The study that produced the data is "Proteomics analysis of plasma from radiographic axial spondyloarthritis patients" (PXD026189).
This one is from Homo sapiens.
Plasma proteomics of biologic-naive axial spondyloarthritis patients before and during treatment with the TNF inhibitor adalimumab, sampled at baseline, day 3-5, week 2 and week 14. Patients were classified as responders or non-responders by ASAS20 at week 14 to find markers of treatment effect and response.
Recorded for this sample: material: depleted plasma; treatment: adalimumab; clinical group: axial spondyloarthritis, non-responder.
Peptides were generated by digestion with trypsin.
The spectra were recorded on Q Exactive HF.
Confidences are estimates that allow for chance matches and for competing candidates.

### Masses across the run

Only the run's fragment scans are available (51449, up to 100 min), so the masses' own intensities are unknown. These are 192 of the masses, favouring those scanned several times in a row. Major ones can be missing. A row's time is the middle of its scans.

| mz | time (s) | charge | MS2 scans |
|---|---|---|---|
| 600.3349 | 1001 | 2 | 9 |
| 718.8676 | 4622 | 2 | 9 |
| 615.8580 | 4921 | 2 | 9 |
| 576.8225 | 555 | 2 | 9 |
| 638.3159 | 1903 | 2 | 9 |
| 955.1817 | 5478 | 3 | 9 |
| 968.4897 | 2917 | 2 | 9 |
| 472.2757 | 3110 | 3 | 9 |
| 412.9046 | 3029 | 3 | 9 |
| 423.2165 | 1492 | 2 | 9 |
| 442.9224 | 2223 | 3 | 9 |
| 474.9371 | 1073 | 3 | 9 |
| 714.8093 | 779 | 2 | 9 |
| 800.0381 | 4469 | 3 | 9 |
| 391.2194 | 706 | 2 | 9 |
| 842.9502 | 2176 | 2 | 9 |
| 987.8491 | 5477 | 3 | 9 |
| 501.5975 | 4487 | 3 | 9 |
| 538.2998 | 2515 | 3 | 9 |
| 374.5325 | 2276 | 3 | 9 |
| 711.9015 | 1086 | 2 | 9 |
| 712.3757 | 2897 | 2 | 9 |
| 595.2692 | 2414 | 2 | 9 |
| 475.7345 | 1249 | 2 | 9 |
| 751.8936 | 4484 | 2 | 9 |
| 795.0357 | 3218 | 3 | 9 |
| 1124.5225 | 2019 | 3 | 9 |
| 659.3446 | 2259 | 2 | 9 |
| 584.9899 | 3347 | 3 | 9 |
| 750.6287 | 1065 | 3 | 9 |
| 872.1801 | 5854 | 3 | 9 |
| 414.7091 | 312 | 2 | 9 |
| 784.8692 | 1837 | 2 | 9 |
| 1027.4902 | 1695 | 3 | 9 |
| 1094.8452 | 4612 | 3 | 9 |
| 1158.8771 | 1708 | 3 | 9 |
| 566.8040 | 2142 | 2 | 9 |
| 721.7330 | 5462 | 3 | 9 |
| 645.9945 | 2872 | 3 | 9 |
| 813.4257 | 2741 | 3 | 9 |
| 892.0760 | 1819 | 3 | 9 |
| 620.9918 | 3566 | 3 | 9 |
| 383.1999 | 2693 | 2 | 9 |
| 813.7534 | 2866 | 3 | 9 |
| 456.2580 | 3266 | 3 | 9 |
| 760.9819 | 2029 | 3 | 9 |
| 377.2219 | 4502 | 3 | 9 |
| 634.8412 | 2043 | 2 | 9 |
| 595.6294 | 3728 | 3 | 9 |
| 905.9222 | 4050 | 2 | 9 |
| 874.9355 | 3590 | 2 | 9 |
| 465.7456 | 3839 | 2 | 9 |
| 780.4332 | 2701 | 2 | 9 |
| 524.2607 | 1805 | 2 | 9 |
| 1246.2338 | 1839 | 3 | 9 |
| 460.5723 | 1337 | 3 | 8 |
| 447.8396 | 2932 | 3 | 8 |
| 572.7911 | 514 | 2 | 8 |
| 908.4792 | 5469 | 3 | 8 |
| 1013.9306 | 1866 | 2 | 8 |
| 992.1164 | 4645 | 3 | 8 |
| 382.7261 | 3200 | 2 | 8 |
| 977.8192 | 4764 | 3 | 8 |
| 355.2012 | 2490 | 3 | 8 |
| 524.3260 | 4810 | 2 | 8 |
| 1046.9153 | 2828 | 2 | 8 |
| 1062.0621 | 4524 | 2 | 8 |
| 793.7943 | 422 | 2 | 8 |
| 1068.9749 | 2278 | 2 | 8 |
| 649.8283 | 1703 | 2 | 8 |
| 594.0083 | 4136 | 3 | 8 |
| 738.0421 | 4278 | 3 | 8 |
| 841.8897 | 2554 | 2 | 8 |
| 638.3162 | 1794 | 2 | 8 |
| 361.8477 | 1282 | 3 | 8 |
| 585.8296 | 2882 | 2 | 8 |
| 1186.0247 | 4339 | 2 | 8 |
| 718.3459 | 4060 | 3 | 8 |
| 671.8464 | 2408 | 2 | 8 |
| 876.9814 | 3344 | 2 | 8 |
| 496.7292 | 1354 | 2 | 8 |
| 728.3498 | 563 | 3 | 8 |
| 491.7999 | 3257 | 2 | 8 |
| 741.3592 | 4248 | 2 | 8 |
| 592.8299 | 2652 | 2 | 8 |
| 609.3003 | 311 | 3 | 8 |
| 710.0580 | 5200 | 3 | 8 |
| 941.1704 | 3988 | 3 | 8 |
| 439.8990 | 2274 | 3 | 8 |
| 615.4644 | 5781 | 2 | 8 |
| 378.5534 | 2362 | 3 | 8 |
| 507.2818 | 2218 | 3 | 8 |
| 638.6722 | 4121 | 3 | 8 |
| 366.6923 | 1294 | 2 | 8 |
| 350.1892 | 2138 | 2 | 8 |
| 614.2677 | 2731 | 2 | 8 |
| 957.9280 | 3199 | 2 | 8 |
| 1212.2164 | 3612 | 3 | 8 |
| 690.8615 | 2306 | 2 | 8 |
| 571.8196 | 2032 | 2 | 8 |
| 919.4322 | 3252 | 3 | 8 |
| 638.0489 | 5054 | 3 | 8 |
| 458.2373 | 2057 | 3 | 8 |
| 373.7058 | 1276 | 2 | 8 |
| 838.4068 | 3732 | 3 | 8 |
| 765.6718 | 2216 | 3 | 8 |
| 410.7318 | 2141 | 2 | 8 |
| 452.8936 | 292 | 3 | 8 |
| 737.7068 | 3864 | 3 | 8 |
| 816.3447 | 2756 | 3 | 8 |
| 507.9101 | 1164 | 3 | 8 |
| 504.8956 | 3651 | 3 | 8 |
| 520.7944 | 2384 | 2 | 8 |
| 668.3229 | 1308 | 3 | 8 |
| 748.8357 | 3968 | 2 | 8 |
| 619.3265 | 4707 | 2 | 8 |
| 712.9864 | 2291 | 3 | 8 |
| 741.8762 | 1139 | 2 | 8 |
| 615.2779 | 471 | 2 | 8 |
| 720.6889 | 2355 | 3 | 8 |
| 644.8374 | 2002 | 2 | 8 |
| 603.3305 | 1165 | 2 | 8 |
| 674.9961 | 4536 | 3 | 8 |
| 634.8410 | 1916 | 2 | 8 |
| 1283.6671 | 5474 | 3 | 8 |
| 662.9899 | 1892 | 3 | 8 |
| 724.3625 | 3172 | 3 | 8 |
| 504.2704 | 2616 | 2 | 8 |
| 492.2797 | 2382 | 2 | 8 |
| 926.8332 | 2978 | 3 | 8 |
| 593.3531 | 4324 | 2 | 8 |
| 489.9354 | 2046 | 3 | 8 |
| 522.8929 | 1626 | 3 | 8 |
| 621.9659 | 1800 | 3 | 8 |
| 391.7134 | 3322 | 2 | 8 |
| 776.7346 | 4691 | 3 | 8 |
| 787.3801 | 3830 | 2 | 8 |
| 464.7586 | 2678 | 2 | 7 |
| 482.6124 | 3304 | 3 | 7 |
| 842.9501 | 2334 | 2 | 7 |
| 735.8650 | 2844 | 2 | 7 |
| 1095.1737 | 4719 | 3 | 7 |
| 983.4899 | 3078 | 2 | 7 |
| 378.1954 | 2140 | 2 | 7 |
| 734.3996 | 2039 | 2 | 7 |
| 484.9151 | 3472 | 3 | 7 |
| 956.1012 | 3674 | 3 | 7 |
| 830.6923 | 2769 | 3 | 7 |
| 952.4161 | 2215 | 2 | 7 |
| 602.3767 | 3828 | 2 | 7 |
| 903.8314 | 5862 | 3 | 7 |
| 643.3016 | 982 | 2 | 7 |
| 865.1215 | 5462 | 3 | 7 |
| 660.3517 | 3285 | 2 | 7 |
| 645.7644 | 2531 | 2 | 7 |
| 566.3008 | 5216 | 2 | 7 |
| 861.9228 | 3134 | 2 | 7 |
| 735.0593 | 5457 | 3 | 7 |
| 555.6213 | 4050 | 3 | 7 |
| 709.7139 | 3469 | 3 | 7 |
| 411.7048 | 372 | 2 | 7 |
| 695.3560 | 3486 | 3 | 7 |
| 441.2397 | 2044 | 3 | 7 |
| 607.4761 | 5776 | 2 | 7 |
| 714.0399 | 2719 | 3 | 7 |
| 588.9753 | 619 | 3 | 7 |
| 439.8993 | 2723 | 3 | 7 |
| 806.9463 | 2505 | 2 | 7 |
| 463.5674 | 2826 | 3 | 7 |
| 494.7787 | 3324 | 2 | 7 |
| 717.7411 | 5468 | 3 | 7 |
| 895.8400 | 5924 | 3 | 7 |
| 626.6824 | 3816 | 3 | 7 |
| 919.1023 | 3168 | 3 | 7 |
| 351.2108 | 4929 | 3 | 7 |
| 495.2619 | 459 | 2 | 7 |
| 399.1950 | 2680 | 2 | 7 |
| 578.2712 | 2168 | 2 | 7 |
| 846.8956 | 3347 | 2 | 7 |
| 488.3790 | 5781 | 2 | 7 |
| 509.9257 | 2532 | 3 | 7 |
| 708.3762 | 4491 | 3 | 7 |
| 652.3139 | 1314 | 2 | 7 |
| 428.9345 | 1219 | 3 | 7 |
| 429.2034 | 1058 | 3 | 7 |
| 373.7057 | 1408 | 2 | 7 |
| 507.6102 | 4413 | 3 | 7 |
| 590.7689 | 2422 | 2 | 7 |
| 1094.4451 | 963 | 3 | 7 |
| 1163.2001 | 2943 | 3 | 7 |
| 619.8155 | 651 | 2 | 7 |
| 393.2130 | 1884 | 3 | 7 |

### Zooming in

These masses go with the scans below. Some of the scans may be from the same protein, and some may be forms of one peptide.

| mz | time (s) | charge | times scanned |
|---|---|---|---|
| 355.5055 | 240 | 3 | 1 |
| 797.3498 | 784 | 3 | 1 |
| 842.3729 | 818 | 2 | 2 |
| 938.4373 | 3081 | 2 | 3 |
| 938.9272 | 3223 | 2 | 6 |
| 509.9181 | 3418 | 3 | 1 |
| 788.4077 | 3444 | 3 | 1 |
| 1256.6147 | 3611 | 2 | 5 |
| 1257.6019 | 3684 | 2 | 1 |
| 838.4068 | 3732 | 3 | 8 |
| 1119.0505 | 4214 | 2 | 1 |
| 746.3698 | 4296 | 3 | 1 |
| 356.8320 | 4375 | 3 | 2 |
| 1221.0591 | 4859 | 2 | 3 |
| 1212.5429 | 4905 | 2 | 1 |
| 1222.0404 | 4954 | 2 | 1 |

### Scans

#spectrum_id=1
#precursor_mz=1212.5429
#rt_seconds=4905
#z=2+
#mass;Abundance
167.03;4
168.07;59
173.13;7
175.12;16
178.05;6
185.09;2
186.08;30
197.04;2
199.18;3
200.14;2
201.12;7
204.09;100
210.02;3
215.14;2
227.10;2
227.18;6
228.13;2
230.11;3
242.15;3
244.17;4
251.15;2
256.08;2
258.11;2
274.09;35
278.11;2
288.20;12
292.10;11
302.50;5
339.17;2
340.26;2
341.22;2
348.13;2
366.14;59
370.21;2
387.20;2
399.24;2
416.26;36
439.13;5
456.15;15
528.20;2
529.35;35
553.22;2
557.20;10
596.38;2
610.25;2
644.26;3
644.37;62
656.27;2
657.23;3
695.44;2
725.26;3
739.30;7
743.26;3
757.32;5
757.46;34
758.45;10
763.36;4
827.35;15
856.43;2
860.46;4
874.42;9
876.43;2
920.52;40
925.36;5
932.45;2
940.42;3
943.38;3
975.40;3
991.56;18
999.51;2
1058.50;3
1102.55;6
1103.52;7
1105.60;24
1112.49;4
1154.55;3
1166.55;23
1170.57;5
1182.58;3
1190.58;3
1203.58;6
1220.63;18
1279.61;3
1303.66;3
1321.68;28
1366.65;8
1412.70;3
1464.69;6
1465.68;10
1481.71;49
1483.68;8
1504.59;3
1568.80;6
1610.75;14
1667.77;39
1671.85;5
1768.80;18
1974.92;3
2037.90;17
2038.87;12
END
Ranked matches:
1) SLWN[-17.0265]GDTGEC[+57.0215]TDNAYIDIQLR (confidence 0.70)
Annotation:
- 175.12: y1
- 288.20: y2
- 416.26: y3
- 529.35: y4
- 644.37: y5
- 757.46: y6
- 920.52: y7
- 991.56: y8
- 1105.60: y9
- 1220.63: y10
- 1321.68: y11
- 1481.71: y12
- 1610.75: y13
- 1667.77: y14
- 1768.80: y15
- 2037.90: y18
- 1112.49: y19++
- 201.12: b2
- 387.20: b3
- 656.27: b6
- 757.32: b7
- 943.38: b9
- 399.24: y3-NH3
- 1303.66: y11-H2O
- 1464.69: y12-NH3
- 739.30: b7-H2O
- 925.36: b9-H2O
- 173.13: a2
- 242.15: internal IQ
- 456.15: internal WN[-17.0265]GD
- 1465.68: y12-NH3 13C

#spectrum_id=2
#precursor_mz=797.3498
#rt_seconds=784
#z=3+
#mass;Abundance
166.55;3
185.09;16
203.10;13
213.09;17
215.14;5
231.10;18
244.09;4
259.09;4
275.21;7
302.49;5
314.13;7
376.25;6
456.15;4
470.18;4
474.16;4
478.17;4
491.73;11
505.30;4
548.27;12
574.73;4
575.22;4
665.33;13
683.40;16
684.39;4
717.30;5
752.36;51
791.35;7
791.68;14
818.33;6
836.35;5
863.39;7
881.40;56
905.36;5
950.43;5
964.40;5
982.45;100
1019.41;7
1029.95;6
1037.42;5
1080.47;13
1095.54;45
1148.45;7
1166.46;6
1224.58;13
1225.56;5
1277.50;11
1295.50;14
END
Ranked matches:
1) ETTC[+57.0215]SKESNEELTESC[+57.0215]ETKK (confidence 0.99)
Annotation:
- 275.21: y2
- 376.25: y3
- 505.30: y4
- 665.33: y5
- 752.36: y6
- 881.40: y7
- 982.45: y8
- 491.73: y8++
- 1095.54: y9
- 548.27: y9++
- 1224.58: y10
- 1029.95: y17++
- 1080.47: y18++
- 231.10: b2
- 836.35: b7
- 1037.42: b9
- 1166.46: b10
- 1295.50: b11
- 863.39: y7-H2O
- 213.09: b2-H2O
- 314.13: b3-H2O
- 474.16: b4-H2O
- 818.33: b7-H2O
- 905.36: b8-H2O
- 1019.41: b9-H2O
- 1148.45: b10-H2O
- 574.73: b10-H2O++
- 575.22: b10-NH3++
- 1277.50: b11-H2O
- 203.10: a2
- 791.35: precursor-H2O+++
- 791.68: precursor-NH3+++
- 215.14: internal LT
- 244.09: internal NE
- 259.09: internal EE

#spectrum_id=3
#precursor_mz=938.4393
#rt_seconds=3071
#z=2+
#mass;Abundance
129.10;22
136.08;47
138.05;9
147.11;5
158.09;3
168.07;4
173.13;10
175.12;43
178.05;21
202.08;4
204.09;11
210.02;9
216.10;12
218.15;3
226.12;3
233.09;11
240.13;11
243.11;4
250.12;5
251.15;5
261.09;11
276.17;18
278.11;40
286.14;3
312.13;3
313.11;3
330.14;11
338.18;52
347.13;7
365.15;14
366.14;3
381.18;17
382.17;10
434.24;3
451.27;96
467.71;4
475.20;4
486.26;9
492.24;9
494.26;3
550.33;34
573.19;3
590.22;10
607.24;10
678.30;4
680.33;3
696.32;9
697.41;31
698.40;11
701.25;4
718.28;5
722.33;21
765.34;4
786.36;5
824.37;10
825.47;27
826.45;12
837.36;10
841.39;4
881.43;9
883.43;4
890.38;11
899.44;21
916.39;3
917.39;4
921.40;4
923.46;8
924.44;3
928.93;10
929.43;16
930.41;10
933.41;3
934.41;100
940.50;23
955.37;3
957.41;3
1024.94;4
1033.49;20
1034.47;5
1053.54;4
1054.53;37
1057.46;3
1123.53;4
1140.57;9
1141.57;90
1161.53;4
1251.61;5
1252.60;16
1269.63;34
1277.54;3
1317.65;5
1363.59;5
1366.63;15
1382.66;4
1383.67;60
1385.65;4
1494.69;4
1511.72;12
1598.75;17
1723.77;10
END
Ranked matches:
1) YNSQNQSNNQ[+0.9840]FVLYR (confidence 0.80)
2) YNSQNQSNN[+0.9840]QFVLYR (confidence 0.15)
The site of the modification is ambiguous.
Annotation (best match):
- 175.12: y1
- 338.18: y2
- 451.27: y3
- 550.33: y4
- 697.41: y5
- 826.45: y6
- 1054.53: y8
- 1141.57: y9
- 1269.63: y10
- 1383.67: y11
- 1511.72: y12
- 1598.75: y13
- 278.11: b2
- 365.15: b3
- 607.24: b5
- 158.09: y1-NH3
- 434.24: y3-NH3
- 923.46: y7-NH3
- 1251.61: y10-H2O
- 1252.60: y10-NH3
- 1366.63: y11-NH3
- 1494.69: y12-NH3
- 261.09: b2-NH3
- 347.13: b3-H2O
- 475.20: b4-H2O
- 590.22: b5-NH3
- 718.28: b6-NH3
- 250.12: a2
- 929.43: precursor-H2O++
- 202.08: internal NS
- 216.10: internal SQ
- 243.11: internal QN
- 312.13: internal NSQ-H2O
- 330.14: internal NSQ
- 136.08: imm Y

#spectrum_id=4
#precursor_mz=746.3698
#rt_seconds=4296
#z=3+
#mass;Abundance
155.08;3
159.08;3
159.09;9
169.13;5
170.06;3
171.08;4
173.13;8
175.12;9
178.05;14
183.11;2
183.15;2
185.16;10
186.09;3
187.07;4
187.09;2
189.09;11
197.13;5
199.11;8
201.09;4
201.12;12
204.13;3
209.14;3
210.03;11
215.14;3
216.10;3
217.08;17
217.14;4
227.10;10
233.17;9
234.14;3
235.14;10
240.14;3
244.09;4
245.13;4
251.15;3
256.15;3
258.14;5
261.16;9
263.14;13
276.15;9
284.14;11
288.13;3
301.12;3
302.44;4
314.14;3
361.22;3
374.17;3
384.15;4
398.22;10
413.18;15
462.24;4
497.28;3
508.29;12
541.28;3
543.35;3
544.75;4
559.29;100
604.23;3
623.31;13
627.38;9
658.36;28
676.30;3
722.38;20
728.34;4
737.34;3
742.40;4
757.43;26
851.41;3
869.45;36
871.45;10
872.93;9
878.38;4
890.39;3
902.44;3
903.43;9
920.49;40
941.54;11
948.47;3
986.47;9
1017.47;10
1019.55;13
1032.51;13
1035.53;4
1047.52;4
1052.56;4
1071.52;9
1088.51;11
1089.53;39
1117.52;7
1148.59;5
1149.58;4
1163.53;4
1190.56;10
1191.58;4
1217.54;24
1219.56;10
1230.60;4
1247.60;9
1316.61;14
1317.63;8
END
Ranked matches:
1) KLGQSLDC[+57.0215]N[+0.9840]AEVYVVPWEK with an M+1 precursor (confidence 0.90)
Annotation:
- 276.15: y2
- 462.24: y3
- 559.29: y4
- 658.36: y5
- 757.43: y6
- 920.49: y7
- 1019.55: y8
- 1148.59: y9
- 627.38: b6
- 742.40: b7
- 902.44: b8
- 1017.47: b9
- 1088.51: b10
- 544.75: b10++
- 1217.54: b11
- 1316.61: b12
- 258.14: y2-H2O
- 541.28: y4-H2O
- 1317.63: y11-NH3
- 413.18: internal PWE
- 159.09: imm W

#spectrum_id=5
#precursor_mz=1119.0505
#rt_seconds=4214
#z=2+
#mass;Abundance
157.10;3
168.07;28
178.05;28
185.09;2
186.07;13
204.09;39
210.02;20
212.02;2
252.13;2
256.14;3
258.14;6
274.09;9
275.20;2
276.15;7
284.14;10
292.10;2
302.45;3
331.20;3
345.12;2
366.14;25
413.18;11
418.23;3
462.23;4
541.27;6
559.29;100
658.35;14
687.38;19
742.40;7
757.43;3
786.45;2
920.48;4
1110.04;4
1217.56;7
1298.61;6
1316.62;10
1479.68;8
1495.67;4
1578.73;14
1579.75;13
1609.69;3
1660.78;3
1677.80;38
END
Ranked matches:
1) KLGQSLDC[+57.0215]N[+0.9840]AEVYVVPWEK with an M+1 precursor (confidence 0.85)
Annotation:
- 276.15: y2
- 462.23: y3
- 559.29: y4
- 658.35: y5
- 757.43: y6
- 920.48: y7
- 742.40: b7
- 1217.56: b11
- 1316.62: b12
- 1479.68: b13
- 1578.73: b14
- 1677.80: b15
- 258.14: y2-H2O
- 541.27: y4-H2O
- 1298.61: b12-H2O
- 1660.78: b15-NH3
- 1110.04: precursor-NH3++
- 256.14: internal PW-CO
- 284.14: internal PW
- 413.18: internal PWE

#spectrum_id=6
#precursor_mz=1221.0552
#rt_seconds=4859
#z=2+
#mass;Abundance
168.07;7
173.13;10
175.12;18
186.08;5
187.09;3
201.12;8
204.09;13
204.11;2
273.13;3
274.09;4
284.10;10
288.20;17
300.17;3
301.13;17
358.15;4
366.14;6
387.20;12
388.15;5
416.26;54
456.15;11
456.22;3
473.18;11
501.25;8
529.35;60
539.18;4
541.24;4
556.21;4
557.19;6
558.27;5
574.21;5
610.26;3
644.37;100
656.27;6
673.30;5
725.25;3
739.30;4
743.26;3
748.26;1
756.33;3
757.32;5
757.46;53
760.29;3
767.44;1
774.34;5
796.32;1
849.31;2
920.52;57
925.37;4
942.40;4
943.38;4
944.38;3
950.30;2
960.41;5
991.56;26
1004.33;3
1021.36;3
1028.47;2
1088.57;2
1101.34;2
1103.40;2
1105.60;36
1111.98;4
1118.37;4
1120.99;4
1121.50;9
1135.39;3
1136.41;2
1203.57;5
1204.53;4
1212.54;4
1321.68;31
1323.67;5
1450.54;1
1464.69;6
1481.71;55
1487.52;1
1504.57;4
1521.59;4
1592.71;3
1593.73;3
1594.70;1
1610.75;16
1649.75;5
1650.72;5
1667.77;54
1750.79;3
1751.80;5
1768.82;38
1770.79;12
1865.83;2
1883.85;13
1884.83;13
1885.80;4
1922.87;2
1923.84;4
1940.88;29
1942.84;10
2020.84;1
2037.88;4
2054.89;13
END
Ranked matches:
1) SLWNGDTGEC[+57.0215]TDNAYIDIQLR (confidence 0.99)
Annotation:
- 175.12: y1
- 288.20: y2
- 416.26: y3
- 529.35: y4
- 644.37: y5
- 757.46: y6
- 920.52: y7
- 991.56: y8
- 1105.60: y9
- 1321.68: y11
- 1481.71: y12
- 1610.75: y13
- 1667.77: y14
- 1768.82: y15
- 1883.85: y16
- 1940.88: y17
- 2054.89: y18
- 1120.99: y19++
- 201.12: b2
- 387.20: b3
- 501.25: b4
- 558.27: b5
- 673.30: b6
- 774.34: b7
- 960.41: b9
- 1450.54: b13
- 1521.59: b14
- 1088.57: y9-NH3
- 1464.69: y12-NH3
- 1593.73: y13-NH3
- 1649.75: y14-H2O
- 1650.72: y14-NH3
- 1750.79: y15-H2O
- 1751.80: y15-NH3
- 1865.83: y16-H2O
- 1922.87: y17-H2O
- 1923.84: y17-NH3
- 2037.88: y18-NH3
- 1111.98: y19-H2O++
- 541.24: b5-NH3
- 656.27: b6-NH3
- 756.33: b7-H2O
- 757.32: b7-NH3
- 942.40: b9-H2O
- 943.38: b9-NH3
- 1103.40: b10-NH3
- 1504.57: b14-NH3
- 173.13: a2
- 1212.54: precursor-NH3++
- 273.13: internal WN-CO
- 300.17: internal LW
- 301.13: internal WN
- 358.15: internal WNG
- 388.15: internal NGDT
- 473.18: internal WNGD
- 1121.50: y19++ 13C

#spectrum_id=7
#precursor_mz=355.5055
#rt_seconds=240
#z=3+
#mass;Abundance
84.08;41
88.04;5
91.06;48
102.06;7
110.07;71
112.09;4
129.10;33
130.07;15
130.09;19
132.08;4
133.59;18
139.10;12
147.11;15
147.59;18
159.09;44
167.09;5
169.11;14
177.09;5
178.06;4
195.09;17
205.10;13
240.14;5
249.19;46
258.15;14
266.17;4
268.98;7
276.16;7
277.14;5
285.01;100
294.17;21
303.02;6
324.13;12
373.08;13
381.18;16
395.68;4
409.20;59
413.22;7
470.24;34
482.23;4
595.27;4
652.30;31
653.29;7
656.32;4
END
Ranked matches:
1) RHDWGHEK (confidence 0.99)
Annotation:
- 147.11: y1
- 276.16: y2
- 413.22: y3
- 470.24: y4
- 656.32: y5
- 294.17: b2
- 147.59: b2++
- 409.20: b3
- 205.10: b3++
- 595.27: b4
- 652.30: b5
- 129.10: y1-H2O
- 130.09: y1-NH3
- 258.15: y2-H2O
- 277.14: b2-NH3
- 266.17: a2
- 167.09: internal GH-CO
- 195.09: internal GH
- 324.13: internal GHE
- 84.08: imm K-NH3
- 88.04: imm D
- 102.06: imm E
- 110.07: imm H
- 112.09: imm R-NH3
- 159.09: imm W

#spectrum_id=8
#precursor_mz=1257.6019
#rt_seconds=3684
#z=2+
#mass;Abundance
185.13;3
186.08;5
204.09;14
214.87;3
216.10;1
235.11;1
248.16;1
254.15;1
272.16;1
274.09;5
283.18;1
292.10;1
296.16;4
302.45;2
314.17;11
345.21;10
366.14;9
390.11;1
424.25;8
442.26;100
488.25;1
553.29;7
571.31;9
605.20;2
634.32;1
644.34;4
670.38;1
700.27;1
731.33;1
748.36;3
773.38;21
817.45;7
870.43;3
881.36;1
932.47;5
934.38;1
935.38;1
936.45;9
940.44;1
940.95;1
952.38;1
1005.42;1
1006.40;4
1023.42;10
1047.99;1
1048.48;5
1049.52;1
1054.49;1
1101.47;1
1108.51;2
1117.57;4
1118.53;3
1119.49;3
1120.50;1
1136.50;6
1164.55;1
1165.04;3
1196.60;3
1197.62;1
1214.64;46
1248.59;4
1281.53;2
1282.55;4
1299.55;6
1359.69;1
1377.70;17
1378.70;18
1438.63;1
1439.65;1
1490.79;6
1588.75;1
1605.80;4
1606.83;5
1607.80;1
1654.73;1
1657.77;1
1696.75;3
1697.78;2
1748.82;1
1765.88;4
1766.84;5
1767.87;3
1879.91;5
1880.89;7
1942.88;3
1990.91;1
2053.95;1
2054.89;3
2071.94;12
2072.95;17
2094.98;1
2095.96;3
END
Ranked matches:
1) IASFSQNC[+57.0215]DIYPGKDFVQ[+0.9840]PPTK with an M+1 precursor (confidence 0.90)
Annotation:
- 248.16: y2
- 345.21: y3
- 442.26: y4
- 571.31: y5
- 670.38: y6
- 817.45: y7
- 932.47: y8
- 1117.57: y10
- 1214.64: y11
- 1377.70: y12
- 1490.79: y13
- 1605.80: y14
- 1879.91: y16
- 940.44: y16++
- 2094.98: y18
- 1047.99: y18++
- 1165.04: y20++
- 185.13: b2
- 272.16: b3
- 634.32: b6
- 748.36: b7
- 1023.42: b9
- 1136.50: b10
- 1299.55: b11
- 1696.75: b15
- 1942.88: b17
- 2071.94: b18
- 424.25: y4-H2O
- 553.29: y5-H2O
- 1197.62: y11-NH3
- 1359.69: y12-H2O
- 1748.82: y15-NH3
- 1990.91: y17-NH3
- 254.15: b3-H2O
- 488.25: b5-H2O
- 731.33: b7-NH3
- 1005.42: b9-H2O
- 1006.40: b9-NH3
- 1119.49: b10-NH3
- 1282.55: b11-NH3
- 2053.95: b18-H2O
- 2054.89: b18-NH3
- 1108.51: a10
- 1248.59: precursor-NH3++
- 216.10: internal SQ
- 235.11: internal SF
- 283.18: internal PGK
- 296.16: internal PPT
- 390.11: internal NC[+57.0215]D
- 644.34: internal PGKDFV
- 940.95: y16++ 13C
- 1048.48: y18++ 13C
- 1378.70: y12 13C
- 2072.95: b18 13C

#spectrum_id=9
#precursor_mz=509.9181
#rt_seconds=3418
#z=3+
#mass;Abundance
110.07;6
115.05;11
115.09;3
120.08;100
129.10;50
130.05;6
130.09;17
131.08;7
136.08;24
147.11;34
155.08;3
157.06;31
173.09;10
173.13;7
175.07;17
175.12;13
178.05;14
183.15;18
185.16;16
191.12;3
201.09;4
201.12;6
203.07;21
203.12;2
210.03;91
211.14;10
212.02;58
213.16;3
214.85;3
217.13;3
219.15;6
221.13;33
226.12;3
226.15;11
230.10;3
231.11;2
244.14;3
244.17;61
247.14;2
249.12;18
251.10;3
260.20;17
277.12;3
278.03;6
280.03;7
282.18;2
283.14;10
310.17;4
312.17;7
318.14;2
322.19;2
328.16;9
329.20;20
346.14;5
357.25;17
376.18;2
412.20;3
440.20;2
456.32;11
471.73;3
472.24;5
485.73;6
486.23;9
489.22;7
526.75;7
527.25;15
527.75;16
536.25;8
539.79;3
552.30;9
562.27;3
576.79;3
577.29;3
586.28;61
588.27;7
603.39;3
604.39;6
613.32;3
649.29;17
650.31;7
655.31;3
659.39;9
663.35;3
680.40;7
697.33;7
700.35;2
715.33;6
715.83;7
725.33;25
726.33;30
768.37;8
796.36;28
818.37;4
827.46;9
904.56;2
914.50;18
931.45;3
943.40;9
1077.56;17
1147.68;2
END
Ranked matches:
1) SDTFYSFKYEIK (confidence 0.98)
Annotation:
- 147.11: y1
- 260.20: y2
- 552.30: y4
- 680.40: y5
- 827.46: y6
- 914.50: y7
- 1077.56: y8
- 663.35: y10++
- 203.07: b2
- 129.10: y1-H2O
- 130.09: y1-NH3
- 175.07: a2
- 120.08: imm F
- 136.08: imm Y

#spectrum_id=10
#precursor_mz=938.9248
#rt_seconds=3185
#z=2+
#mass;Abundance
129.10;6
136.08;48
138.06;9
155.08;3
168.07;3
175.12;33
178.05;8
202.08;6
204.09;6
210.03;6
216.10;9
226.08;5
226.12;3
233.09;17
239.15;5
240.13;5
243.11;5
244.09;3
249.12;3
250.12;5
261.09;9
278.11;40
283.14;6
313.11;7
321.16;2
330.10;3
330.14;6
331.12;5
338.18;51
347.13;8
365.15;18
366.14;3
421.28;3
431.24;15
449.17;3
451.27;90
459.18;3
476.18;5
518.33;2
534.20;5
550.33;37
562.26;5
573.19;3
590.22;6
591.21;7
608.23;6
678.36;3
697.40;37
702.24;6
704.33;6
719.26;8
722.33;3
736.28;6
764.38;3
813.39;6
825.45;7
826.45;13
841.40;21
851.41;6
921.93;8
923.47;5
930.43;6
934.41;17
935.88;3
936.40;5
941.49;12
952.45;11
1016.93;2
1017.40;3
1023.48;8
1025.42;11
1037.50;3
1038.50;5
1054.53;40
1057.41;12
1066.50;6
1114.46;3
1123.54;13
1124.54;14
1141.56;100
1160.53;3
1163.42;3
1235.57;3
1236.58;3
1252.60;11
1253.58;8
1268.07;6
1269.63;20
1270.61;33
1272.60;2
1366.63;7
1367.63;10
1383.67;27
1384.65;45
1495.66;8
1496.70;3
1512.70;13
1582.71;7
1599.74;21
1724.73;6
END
Ranked matches:
1) YNSQ[+0.9840]NQSNNQ[+0.9840]FVLYR (confidence 0.50)
2) YNSQN[+0.9840]QSNNQ[+0.9840]FVLYR (confidence 0.35)
3) YNSQNQ[+0.9840]SNNQ[+0.9840]FVLYR (confidence 0.10)
The site of the modification is ambiguous.
Annotation (best match):
- 175.12: y1
- 338.18: y2
- 451.27: y3
- 550.33: y4
- 697.40: y5
- 826.45: y6
- 1054.53: y8
- 1141.56: y9
- 1269.63: y10
- 1383.67: y11
- 1512.70: y12
- 1599.74: y13
- 278.11: b2
- 365.15: b3
- 608.23: b5
- 736.28: b6
- 321.16: y2-NH3
- 923.47: y7-NH3
- 1037.50: y8-NH3
- 1124.54: y9-NH3
- 1252.60: y10-NH3
- 1366.63: y11-NH3
- 1582.71: y13-NH3
- 261.09: b2-NH3
- 347.13: b3-H2O
- 476.18: b4-H2O
- 590.22: b5-H2O
- 591.21: b5-NH3
- 719.26: b6-NH3
- 1163.42: b10-NH3
- 250.12: a2
- 202.08: internal NS
- 216.10: internal QS
- 243.11: internal NQ
- 244.09: internal Q[+0.9840]N
- 313.11: internal NSQ[+0.9840]-H2O
- 330.14: internal NQS
- 331.12: internal NSQ[+0.9840]
- 136.08: imm Y
- 1367.63: y11-NH3 13C

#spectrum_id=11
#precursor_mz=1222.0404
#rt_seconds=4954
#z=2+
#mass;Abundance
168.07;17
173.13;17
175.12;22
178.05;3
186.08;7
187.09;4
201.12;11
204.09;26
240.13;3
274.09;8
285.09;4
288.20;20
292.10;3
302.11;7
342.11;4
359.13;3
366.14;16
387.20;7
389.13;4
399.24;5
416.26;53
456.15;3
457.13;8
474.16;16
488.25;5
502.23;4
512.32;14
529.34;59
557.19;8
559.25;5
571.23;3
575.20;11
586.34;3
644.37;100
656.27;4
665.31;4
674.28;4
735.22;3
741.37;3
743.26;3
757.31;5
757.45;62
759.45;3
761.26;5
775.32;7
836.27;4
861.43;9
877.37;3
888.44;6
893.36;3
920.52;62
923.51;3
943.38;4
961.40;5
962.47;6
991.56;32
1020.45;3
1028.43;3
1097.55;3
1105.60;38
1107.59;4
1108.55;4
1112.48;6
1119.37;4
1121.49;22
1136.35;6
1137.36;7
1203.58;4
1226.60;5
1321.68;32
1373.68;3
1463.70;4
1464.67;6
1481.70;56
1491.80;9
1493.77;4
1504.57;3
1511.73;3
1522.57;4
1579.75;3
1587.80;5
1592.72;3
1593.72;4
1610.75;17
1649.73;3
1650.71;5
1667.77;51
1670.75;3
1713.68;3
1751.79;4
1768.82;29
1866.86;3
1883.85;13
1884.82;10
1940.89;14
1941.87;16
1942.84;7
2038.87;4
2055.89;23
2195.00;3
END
Ranked matches:
1) SLWN[+0.9840]GDTGEC[+57.0215]TDNAYIDIQLR with an M+1 precursor (confidence 0.90)
Annotation:
- 175.12: y1
- 288.20: y2
- 416.26: y3
- 529.34: y4
- 644.37: y5
- 757.45: y6
- 920.52: y7
- 991.56: y8
- 1105.60: y9
- 1321.68: y11
- 1481.70: y12
- 1610.75: y13
- 1667.77: y14
- 1768.82: y15
- 1883.85: y16
- 2055.89: y18
- 1121.49: y19++
- 201.12: b2
- 387.20: b3
- 502.23: b4
- 559.25: b5
- 674.28: b6
- 775.32: b7
- 1522.57: b14
- 399.24: y3-NH3
- 512.32: y4-NH3
- 1463.70: y12-H2O
- 1464.67: y12-NH3
- 1593.72: y13-NH3
- 1751.79: y15-NH3
- 2038.87: y18-NH3
- 1112.48: y19-H2O++
- 656.27: b6-H2O
- 757.31: b7-H2O
- 943.38: b9-H2O
- 1504.57: b14-H2O
- 173.13: a2
- 302.11: internal WN[+0.9840]
- 359.13: internal WN[+0.9840]G
- 389.13: internal N[+0.9840]GDT
- 474.16: internal WN[+0.9840]GD

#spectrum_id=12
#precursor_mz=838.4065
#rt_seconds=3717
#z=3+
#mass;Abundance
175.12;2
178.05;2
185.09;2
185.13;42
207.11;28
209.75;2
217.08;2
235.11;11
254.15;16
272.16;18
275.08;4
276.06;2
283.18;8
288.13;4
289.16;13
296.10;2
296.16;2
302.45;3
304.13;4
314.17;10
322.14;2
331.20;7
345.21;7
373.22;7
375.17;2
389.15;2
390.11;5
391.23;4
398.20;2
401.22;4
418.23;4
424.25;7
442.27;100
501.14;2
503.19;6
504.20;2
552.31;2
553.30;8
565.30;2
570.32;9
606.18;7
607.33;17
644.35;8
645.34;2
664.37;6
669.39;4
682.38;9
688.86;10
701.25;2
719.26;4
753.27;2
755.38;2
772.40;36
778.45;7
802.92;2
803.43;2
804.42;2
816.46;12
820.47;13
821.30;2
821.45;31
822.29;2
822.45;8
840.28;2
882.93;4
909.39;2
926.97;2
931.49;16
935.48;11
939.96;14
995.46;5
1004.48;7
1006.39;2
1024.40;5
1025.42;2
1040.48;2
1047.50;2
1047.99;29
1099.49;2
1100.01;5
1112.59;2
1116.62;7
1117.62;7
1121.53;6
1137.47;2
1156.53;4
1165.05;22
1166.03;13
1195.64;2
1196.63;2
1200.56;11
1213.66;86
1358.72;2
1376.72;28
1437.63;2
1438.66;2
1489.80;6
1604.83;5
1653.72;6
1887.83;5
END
Ranked matches:
1) IASFSQ[+0.9840]NC[+57.0215]DIYPGKDFVQPPTK (confidence 0.95)
Annotation:
- 345.21: y3
- 442.27: y4
- 570.32: y5
- 669.39: y6
- 816.46: y7
- 931.49: y8
- 1213.66: y11
- 607.33: y11++
- 1376.72: y12
- 688.86: y12++
- 1489.80: y13
- 1604.83: y14
- 802.92: y14++
- 882.93: y15++
- 939.96: y16++
- 1004.48: y17++
- 1047.99: y18++
- 1121.53: y19++
- 1165.05: y20++
- 1200.56: y21++
- 185.13: b2
- 272.16: b3
- 909.39: b8
- 1024.40: b9
- 424.25: y4-H2O
- 552.31: y5-H2O
- 553.30: y5-NH3
- 1195.64: y11-H2O
- 1196.63: y11-NH3
- 1358.72: y12-H2O
- 995.46: y17-H2O++
- 1156.53: y20-NH3++
- 254.15: b3-H2O
- 401.22: b4-H2O
- 1006.39: b9-H2O
- 207.11: internal SF-CO
- 217.08: internal SQ[+0.9840]
- 235.11: internal SF
- 275.08: internal NC[+57.0215]
- 276.06: internal C[+57.0215]D
- 283.18: internal PGK
- 296.16: internal PPT
- 304.13: internal SFS-H2O
- 322.14: internal SFS
- 390.11: internal NC[+57.0215]D
- 398.20: internal PGKD
- 503.19: internal NC[+57.0215]DI

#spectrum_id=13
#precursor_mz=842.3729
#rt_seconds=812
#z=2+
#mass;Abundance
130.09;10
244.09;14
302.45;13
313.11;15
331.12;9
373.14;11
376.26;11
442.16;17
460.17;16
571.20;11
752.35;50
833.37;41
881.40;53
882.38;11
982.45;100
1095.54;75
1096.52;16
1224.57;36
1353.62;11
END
Relative to scan 2, this peptide measures about 706.30 Da lighter. Shared peaks include scan 2's y3, y6, y7, y8, y9 and y10. Moved by the same mass: that scan's b9 to 331.12 (b3 here), b10 to 460.17 (b4 here).
Ranked matches:
1) ESNEELTESC[+57.0215]ETKK (confidence 0.99)
Annotation:
- 376.26: y3
- 752.35: y6
- 881.40: y7
- 982.45: y8
- 1095.54: y9
- 1224.57: y10
- 1353.62: y11
- 331.12: b3
- 460.17: b4
- 130.09: y1-NH3
- 313.11: b3-H2O
- 442.16: b4-H2O
- 571.20: b5-H2O
- 833.37: precursor-H2O++
- 244.09: internal NE
- 373.14: internal NEE

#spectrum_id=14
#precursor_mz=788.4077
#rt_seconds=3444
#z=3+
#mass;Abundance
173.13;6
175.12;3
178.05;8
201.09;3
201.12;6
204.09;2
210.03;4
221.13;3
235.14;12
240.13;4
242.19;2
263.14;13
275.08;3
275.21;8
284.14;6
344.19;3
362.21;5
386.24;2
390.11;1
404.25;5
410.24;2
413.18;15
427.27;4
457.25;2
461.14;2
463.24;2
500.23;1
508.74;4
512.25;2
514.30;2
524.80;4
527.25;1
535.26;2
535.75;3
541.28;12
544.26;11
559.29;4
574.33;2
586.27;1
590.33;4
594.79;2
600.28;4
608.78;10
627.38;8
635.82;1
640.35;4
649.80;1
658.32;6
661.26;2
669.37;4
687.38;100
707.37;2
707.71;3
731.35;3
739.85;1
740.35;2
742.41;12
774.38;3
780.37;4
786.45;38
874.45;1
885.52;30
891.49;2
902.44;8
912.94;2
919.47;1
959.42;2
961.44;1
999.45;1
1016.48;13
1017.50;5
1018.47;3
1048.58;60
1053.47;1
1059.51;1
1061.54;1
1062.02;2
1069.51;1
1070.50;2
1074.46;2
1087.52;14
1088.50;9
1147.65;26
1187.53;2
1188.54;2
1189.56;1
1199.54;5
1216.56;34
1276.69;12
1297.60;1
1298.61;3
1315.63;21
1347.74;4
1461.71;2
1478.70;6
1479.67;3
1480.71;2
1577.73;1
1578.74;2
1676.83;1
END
Ranked matches:
1) KLGQSLDC[+57.0215]NAEVYVVPWEKK (confidence 0.99)
Annotation:
- 275.21: y2
- 404.25: y3
- 590.33: y4
- 687.38: y5
- 344.19: y5++
- 786.45: y6
- 885.52: y7
- 1048.58: y8
- 524.80: y8++
- 1147.65: y9
- 574.33: y9++
- 1276.69: y10
- 1347.74: y11
- 242.19: b2
- 427.27: b4
- 514.30: b5
- 627.38: b6
- 742.41: b7
- 902.44: b8
- 1016.48: b9
- 508.74: b9++
- 1087.52: b10
- 544.26: b10++
- 1216.56: b11
- 608.78: b11++
- 1315.63: b12
- 658.32: b12++
- 1478.70: b13
- 739.85: b13++
- 1676.83: b15
- 386.24: y3-H2O
- 669.37: y5-H2O
- 410.24: b4-NH3
- 999.45: b9-NH3
- 500.23: b9-NH3++
- 1069.51: b10-H2O
- 1070.50: b10-NH3
- 535.26: b10-H2O++
- 535.75: b10-NH3++
- 1199.54: b11-NH3
- 600.28: b11-NH3++
- 1298.61: b12-NH3
- 649.80: b12-NH3++
- 780.37: b14-H2O++
- 874.45: a8
- 173.13: internal SL-CO
- 201.09: internal AE
- 201.12: internal SL
- 235.14: internal VY-CO
- 263.14: internal VY
- 275.08: internal C[+57.0215]N
- 284.14: internal PW
- 362.21: internal VYV
- 390.11: internal DC[+57.0215]N
- 413.18: internal PWE
- 461.14: internal DC[+57.0215]NA
- 512.25: internal VPWE
- 541.28: internal PWEK
- 740.35: b13++ 13C

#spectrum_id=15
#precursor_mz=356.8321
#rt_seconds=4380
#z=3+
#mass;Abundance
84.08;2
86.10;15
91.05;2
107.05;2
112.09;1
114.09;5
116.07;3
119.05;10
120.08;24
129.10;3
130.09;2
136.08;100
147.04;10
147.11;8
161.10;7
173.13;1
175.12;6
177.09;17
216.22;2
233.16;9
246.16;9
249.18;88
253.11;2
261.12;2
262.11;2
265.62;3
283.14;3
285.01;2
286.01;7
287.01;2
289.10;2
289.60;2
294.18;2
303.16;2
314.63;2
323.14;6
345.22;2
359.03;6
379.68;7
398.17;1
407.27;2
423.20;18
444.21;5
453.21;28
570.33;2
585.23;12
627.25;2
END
Ranked matches:
1) YFIDFVAR, carrying a calcium ion in place of two protons (+37.947 Da) at an undetermined site (confidence 0.90)
Annotation:
- 175.12: y1
- 246.16: y2
- 345.22: y3
- 323.14: y5++
- 379.68: y6++
- 453.21: y7++
- 627.25: y5-H2O
- 314.63: y5-NH3++
- 444.21: y7-H2O++
- 283.14: a2
- 86.10: imm L/I
- 112.09: imm R-NH3
- 120.08: imm F
- 136.08: imm Y

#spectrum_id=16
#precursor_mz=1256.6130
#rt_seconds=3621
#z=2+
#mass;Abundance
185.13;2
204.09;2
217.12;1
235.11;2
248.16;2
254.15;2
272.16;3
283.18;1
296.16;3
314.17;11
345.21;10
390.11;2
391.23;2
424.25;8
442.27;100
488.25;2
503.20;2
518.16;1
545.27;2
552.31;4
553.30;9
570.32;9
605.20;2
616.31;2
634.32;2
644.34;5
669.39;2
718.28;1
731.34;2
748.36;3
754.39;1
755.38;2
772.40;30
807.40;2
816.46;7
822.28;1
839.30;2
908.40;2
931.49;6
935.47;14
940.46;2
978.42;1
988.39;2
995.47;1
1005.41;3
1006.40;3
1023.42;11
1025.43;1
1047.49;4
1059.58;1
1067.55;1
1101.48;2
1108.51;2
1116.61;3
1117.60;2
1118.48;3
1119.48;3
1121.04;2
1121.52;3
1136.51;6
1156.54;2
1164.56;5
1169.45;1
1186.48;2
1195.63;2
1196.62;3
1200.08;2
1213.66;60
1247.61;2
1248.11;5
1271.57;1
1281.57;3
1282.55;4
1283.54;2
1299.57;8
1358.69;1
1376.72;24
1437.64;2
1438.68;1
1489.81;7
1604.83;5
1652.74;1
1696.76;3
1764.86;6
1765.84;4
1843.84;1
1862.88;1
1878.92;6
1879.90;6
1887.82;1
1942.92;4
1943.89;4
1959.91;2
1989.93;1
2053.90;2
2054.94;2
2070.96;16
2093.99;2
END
Against scan 12, the neutral mass is about 0.99 Da lighter. The peaks in common include that scan's y5, y6, y7, y8, y11, y12, y13 and y14. Shifted by that mass, divided by the ion's charge: that scan's b8 to 908.40, b9 to 1023.42, y18++ to 1047.49, y19++ to 1121.04, y20++ to 1164.56.
Ranked matches:
1) IASFSQNC[+57.0215]DIYPGKDFVQPPTK (confidence 0.99)
Annotation:
- 248.16: y2
- 345.21: y3
- 442.27: y4
- 570.32: y5
- 669.39: y6
- 816.46: y7
- 931.49: y8
- 1059.58: y9
- 1116.61: y10
- 1213.66: y11
- 1376.72: y12
- 1489.81: y13
- 1604.83: y14
- 1764.86: y15
- 1878.92: y16
- 2093.99: y18
- 1047.49: y18++
- 1121.04: y19++
- 1164.56: y20++
- 1200.08: y21++
- 185.13: b2
- 272.16: b3
- 634.32: b6
- 748.36: b7
- 908.40: b8
- 1023.42: b9
- 1136.51: b10
- 1299.57: b11
- 1696.76: b15
- 1843.84: b16
- 1942.92: b17
- 2070.96: b18
- 424.25: y4-H2O
- 552.31: y5-H2O
- 553.30: y5-NH3
- 1195.63: y11-H2O
- 1196.62: y11-NH3
- 1989.93: y17-NH3
- 995.47: y17-NH3++
- 254.15: b3-H2O
- 488.25: b5-H2O
- 616.31: b6-H2O
- 731.34: b7-NH3
- 1005.41: b9-H2O
- 1006.40: b9-NH3
- 1118.48: b10-H2O
- 1119.48: b10-NH3
- 1281.57: b11-H2O
- 1282.55: b11-NH3
- 1108.51: a10
- 1271.57: a11
- 1247.61: precursor-H2O++
- 1248.11: precursor-NH3++
- 235.11: internal SF
- 283.18: internal PGK
- 296.16: internal PPT
- 390.11: internal NC[+57.0215]D
- 545.27: internal PGKDF
- 644.34: internal PGKDFV

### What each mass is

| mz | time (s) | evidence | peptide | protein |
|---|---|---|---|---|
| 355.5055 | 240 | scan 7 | RHDWGHEK | KNG1 |
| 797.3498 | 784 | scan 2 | ETTC[+57.0215]SKESNEELTESC[+57.0215]ETKK | KNG1 |
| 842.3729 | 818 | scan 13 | ESNEELTESC[+57.0215]ETKK | KNG1 |
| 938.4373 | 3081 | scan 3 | YNSQNQSNNQ[+0.9840]FVLYR (site uncertain) | KNG1 |
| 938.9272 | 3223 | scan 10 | YNSQ[+0.9840]NQSNNQ[+0.9840]FVLYR (site uncertain) | KNG1 |
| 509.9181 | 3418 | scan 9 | SDTFYSFKYEIK | KNG1 |
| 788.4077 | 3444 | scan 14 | KLGQSLDC[+57.0215]NAEVYVVPWEKK | KNG1 |
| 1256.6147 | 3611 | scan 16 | IASFSQNC[+57.0215]DIYPGKDFVQPPTK | KNG1 |
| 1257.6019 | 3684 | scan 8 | IASFSQNC[+57.0215]DIYPGKDFVQ[+0.9840]PPTK with an M+1 precursor | KNG1 |
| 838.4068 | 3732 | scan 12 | IASFSQ[+0.9840]NC[+57.0215]DIYPGKDFVQPPTK | KNG1 |
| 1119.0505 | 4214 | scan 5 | KLGQSLDC[+57.0215]N[+0.9840]AEVYVVPWEK with an M+1 precursor | KNG1 |
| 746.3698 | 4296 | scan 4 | KLGQSLDC[+57.0215]N[+0.9840]AEVYVVPWEK with an M+1 precursor | KNG1 |
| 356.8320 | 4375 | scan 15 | YFIDFVAR and a calcium ion in place of two protons (+37.947 Da), position not fixed by the fragments | KNG1 |
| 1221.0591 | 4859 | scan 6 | SLWNGDTGEC[+57.0215]TDNAYIDIQLR | KNG1 |
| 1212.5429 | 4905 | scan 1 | SLWN[-17.0265]GDTGEC[+57.0215]TDNAYIDIQLR (uncertain) | KNG1, if the peptide is right |
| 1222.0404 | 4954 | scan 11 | SLWN[+0.9840]GDTGEC[+57.0215]TDNAYIDIQLR with an M+1 precursor | KNG1 |

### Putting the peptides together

- Scans 2, 3, 4, 5, 6, 7, 8, 9, 10, 11, 12, 13, 14, 15 and 16: 10 peptides of Kininogen-1 (KNG1, P01042). These scans cover residues 44-58, 68-79, 220-262, 317-363 and 428-435 of its 644 residues. Scan 1 may belong here too.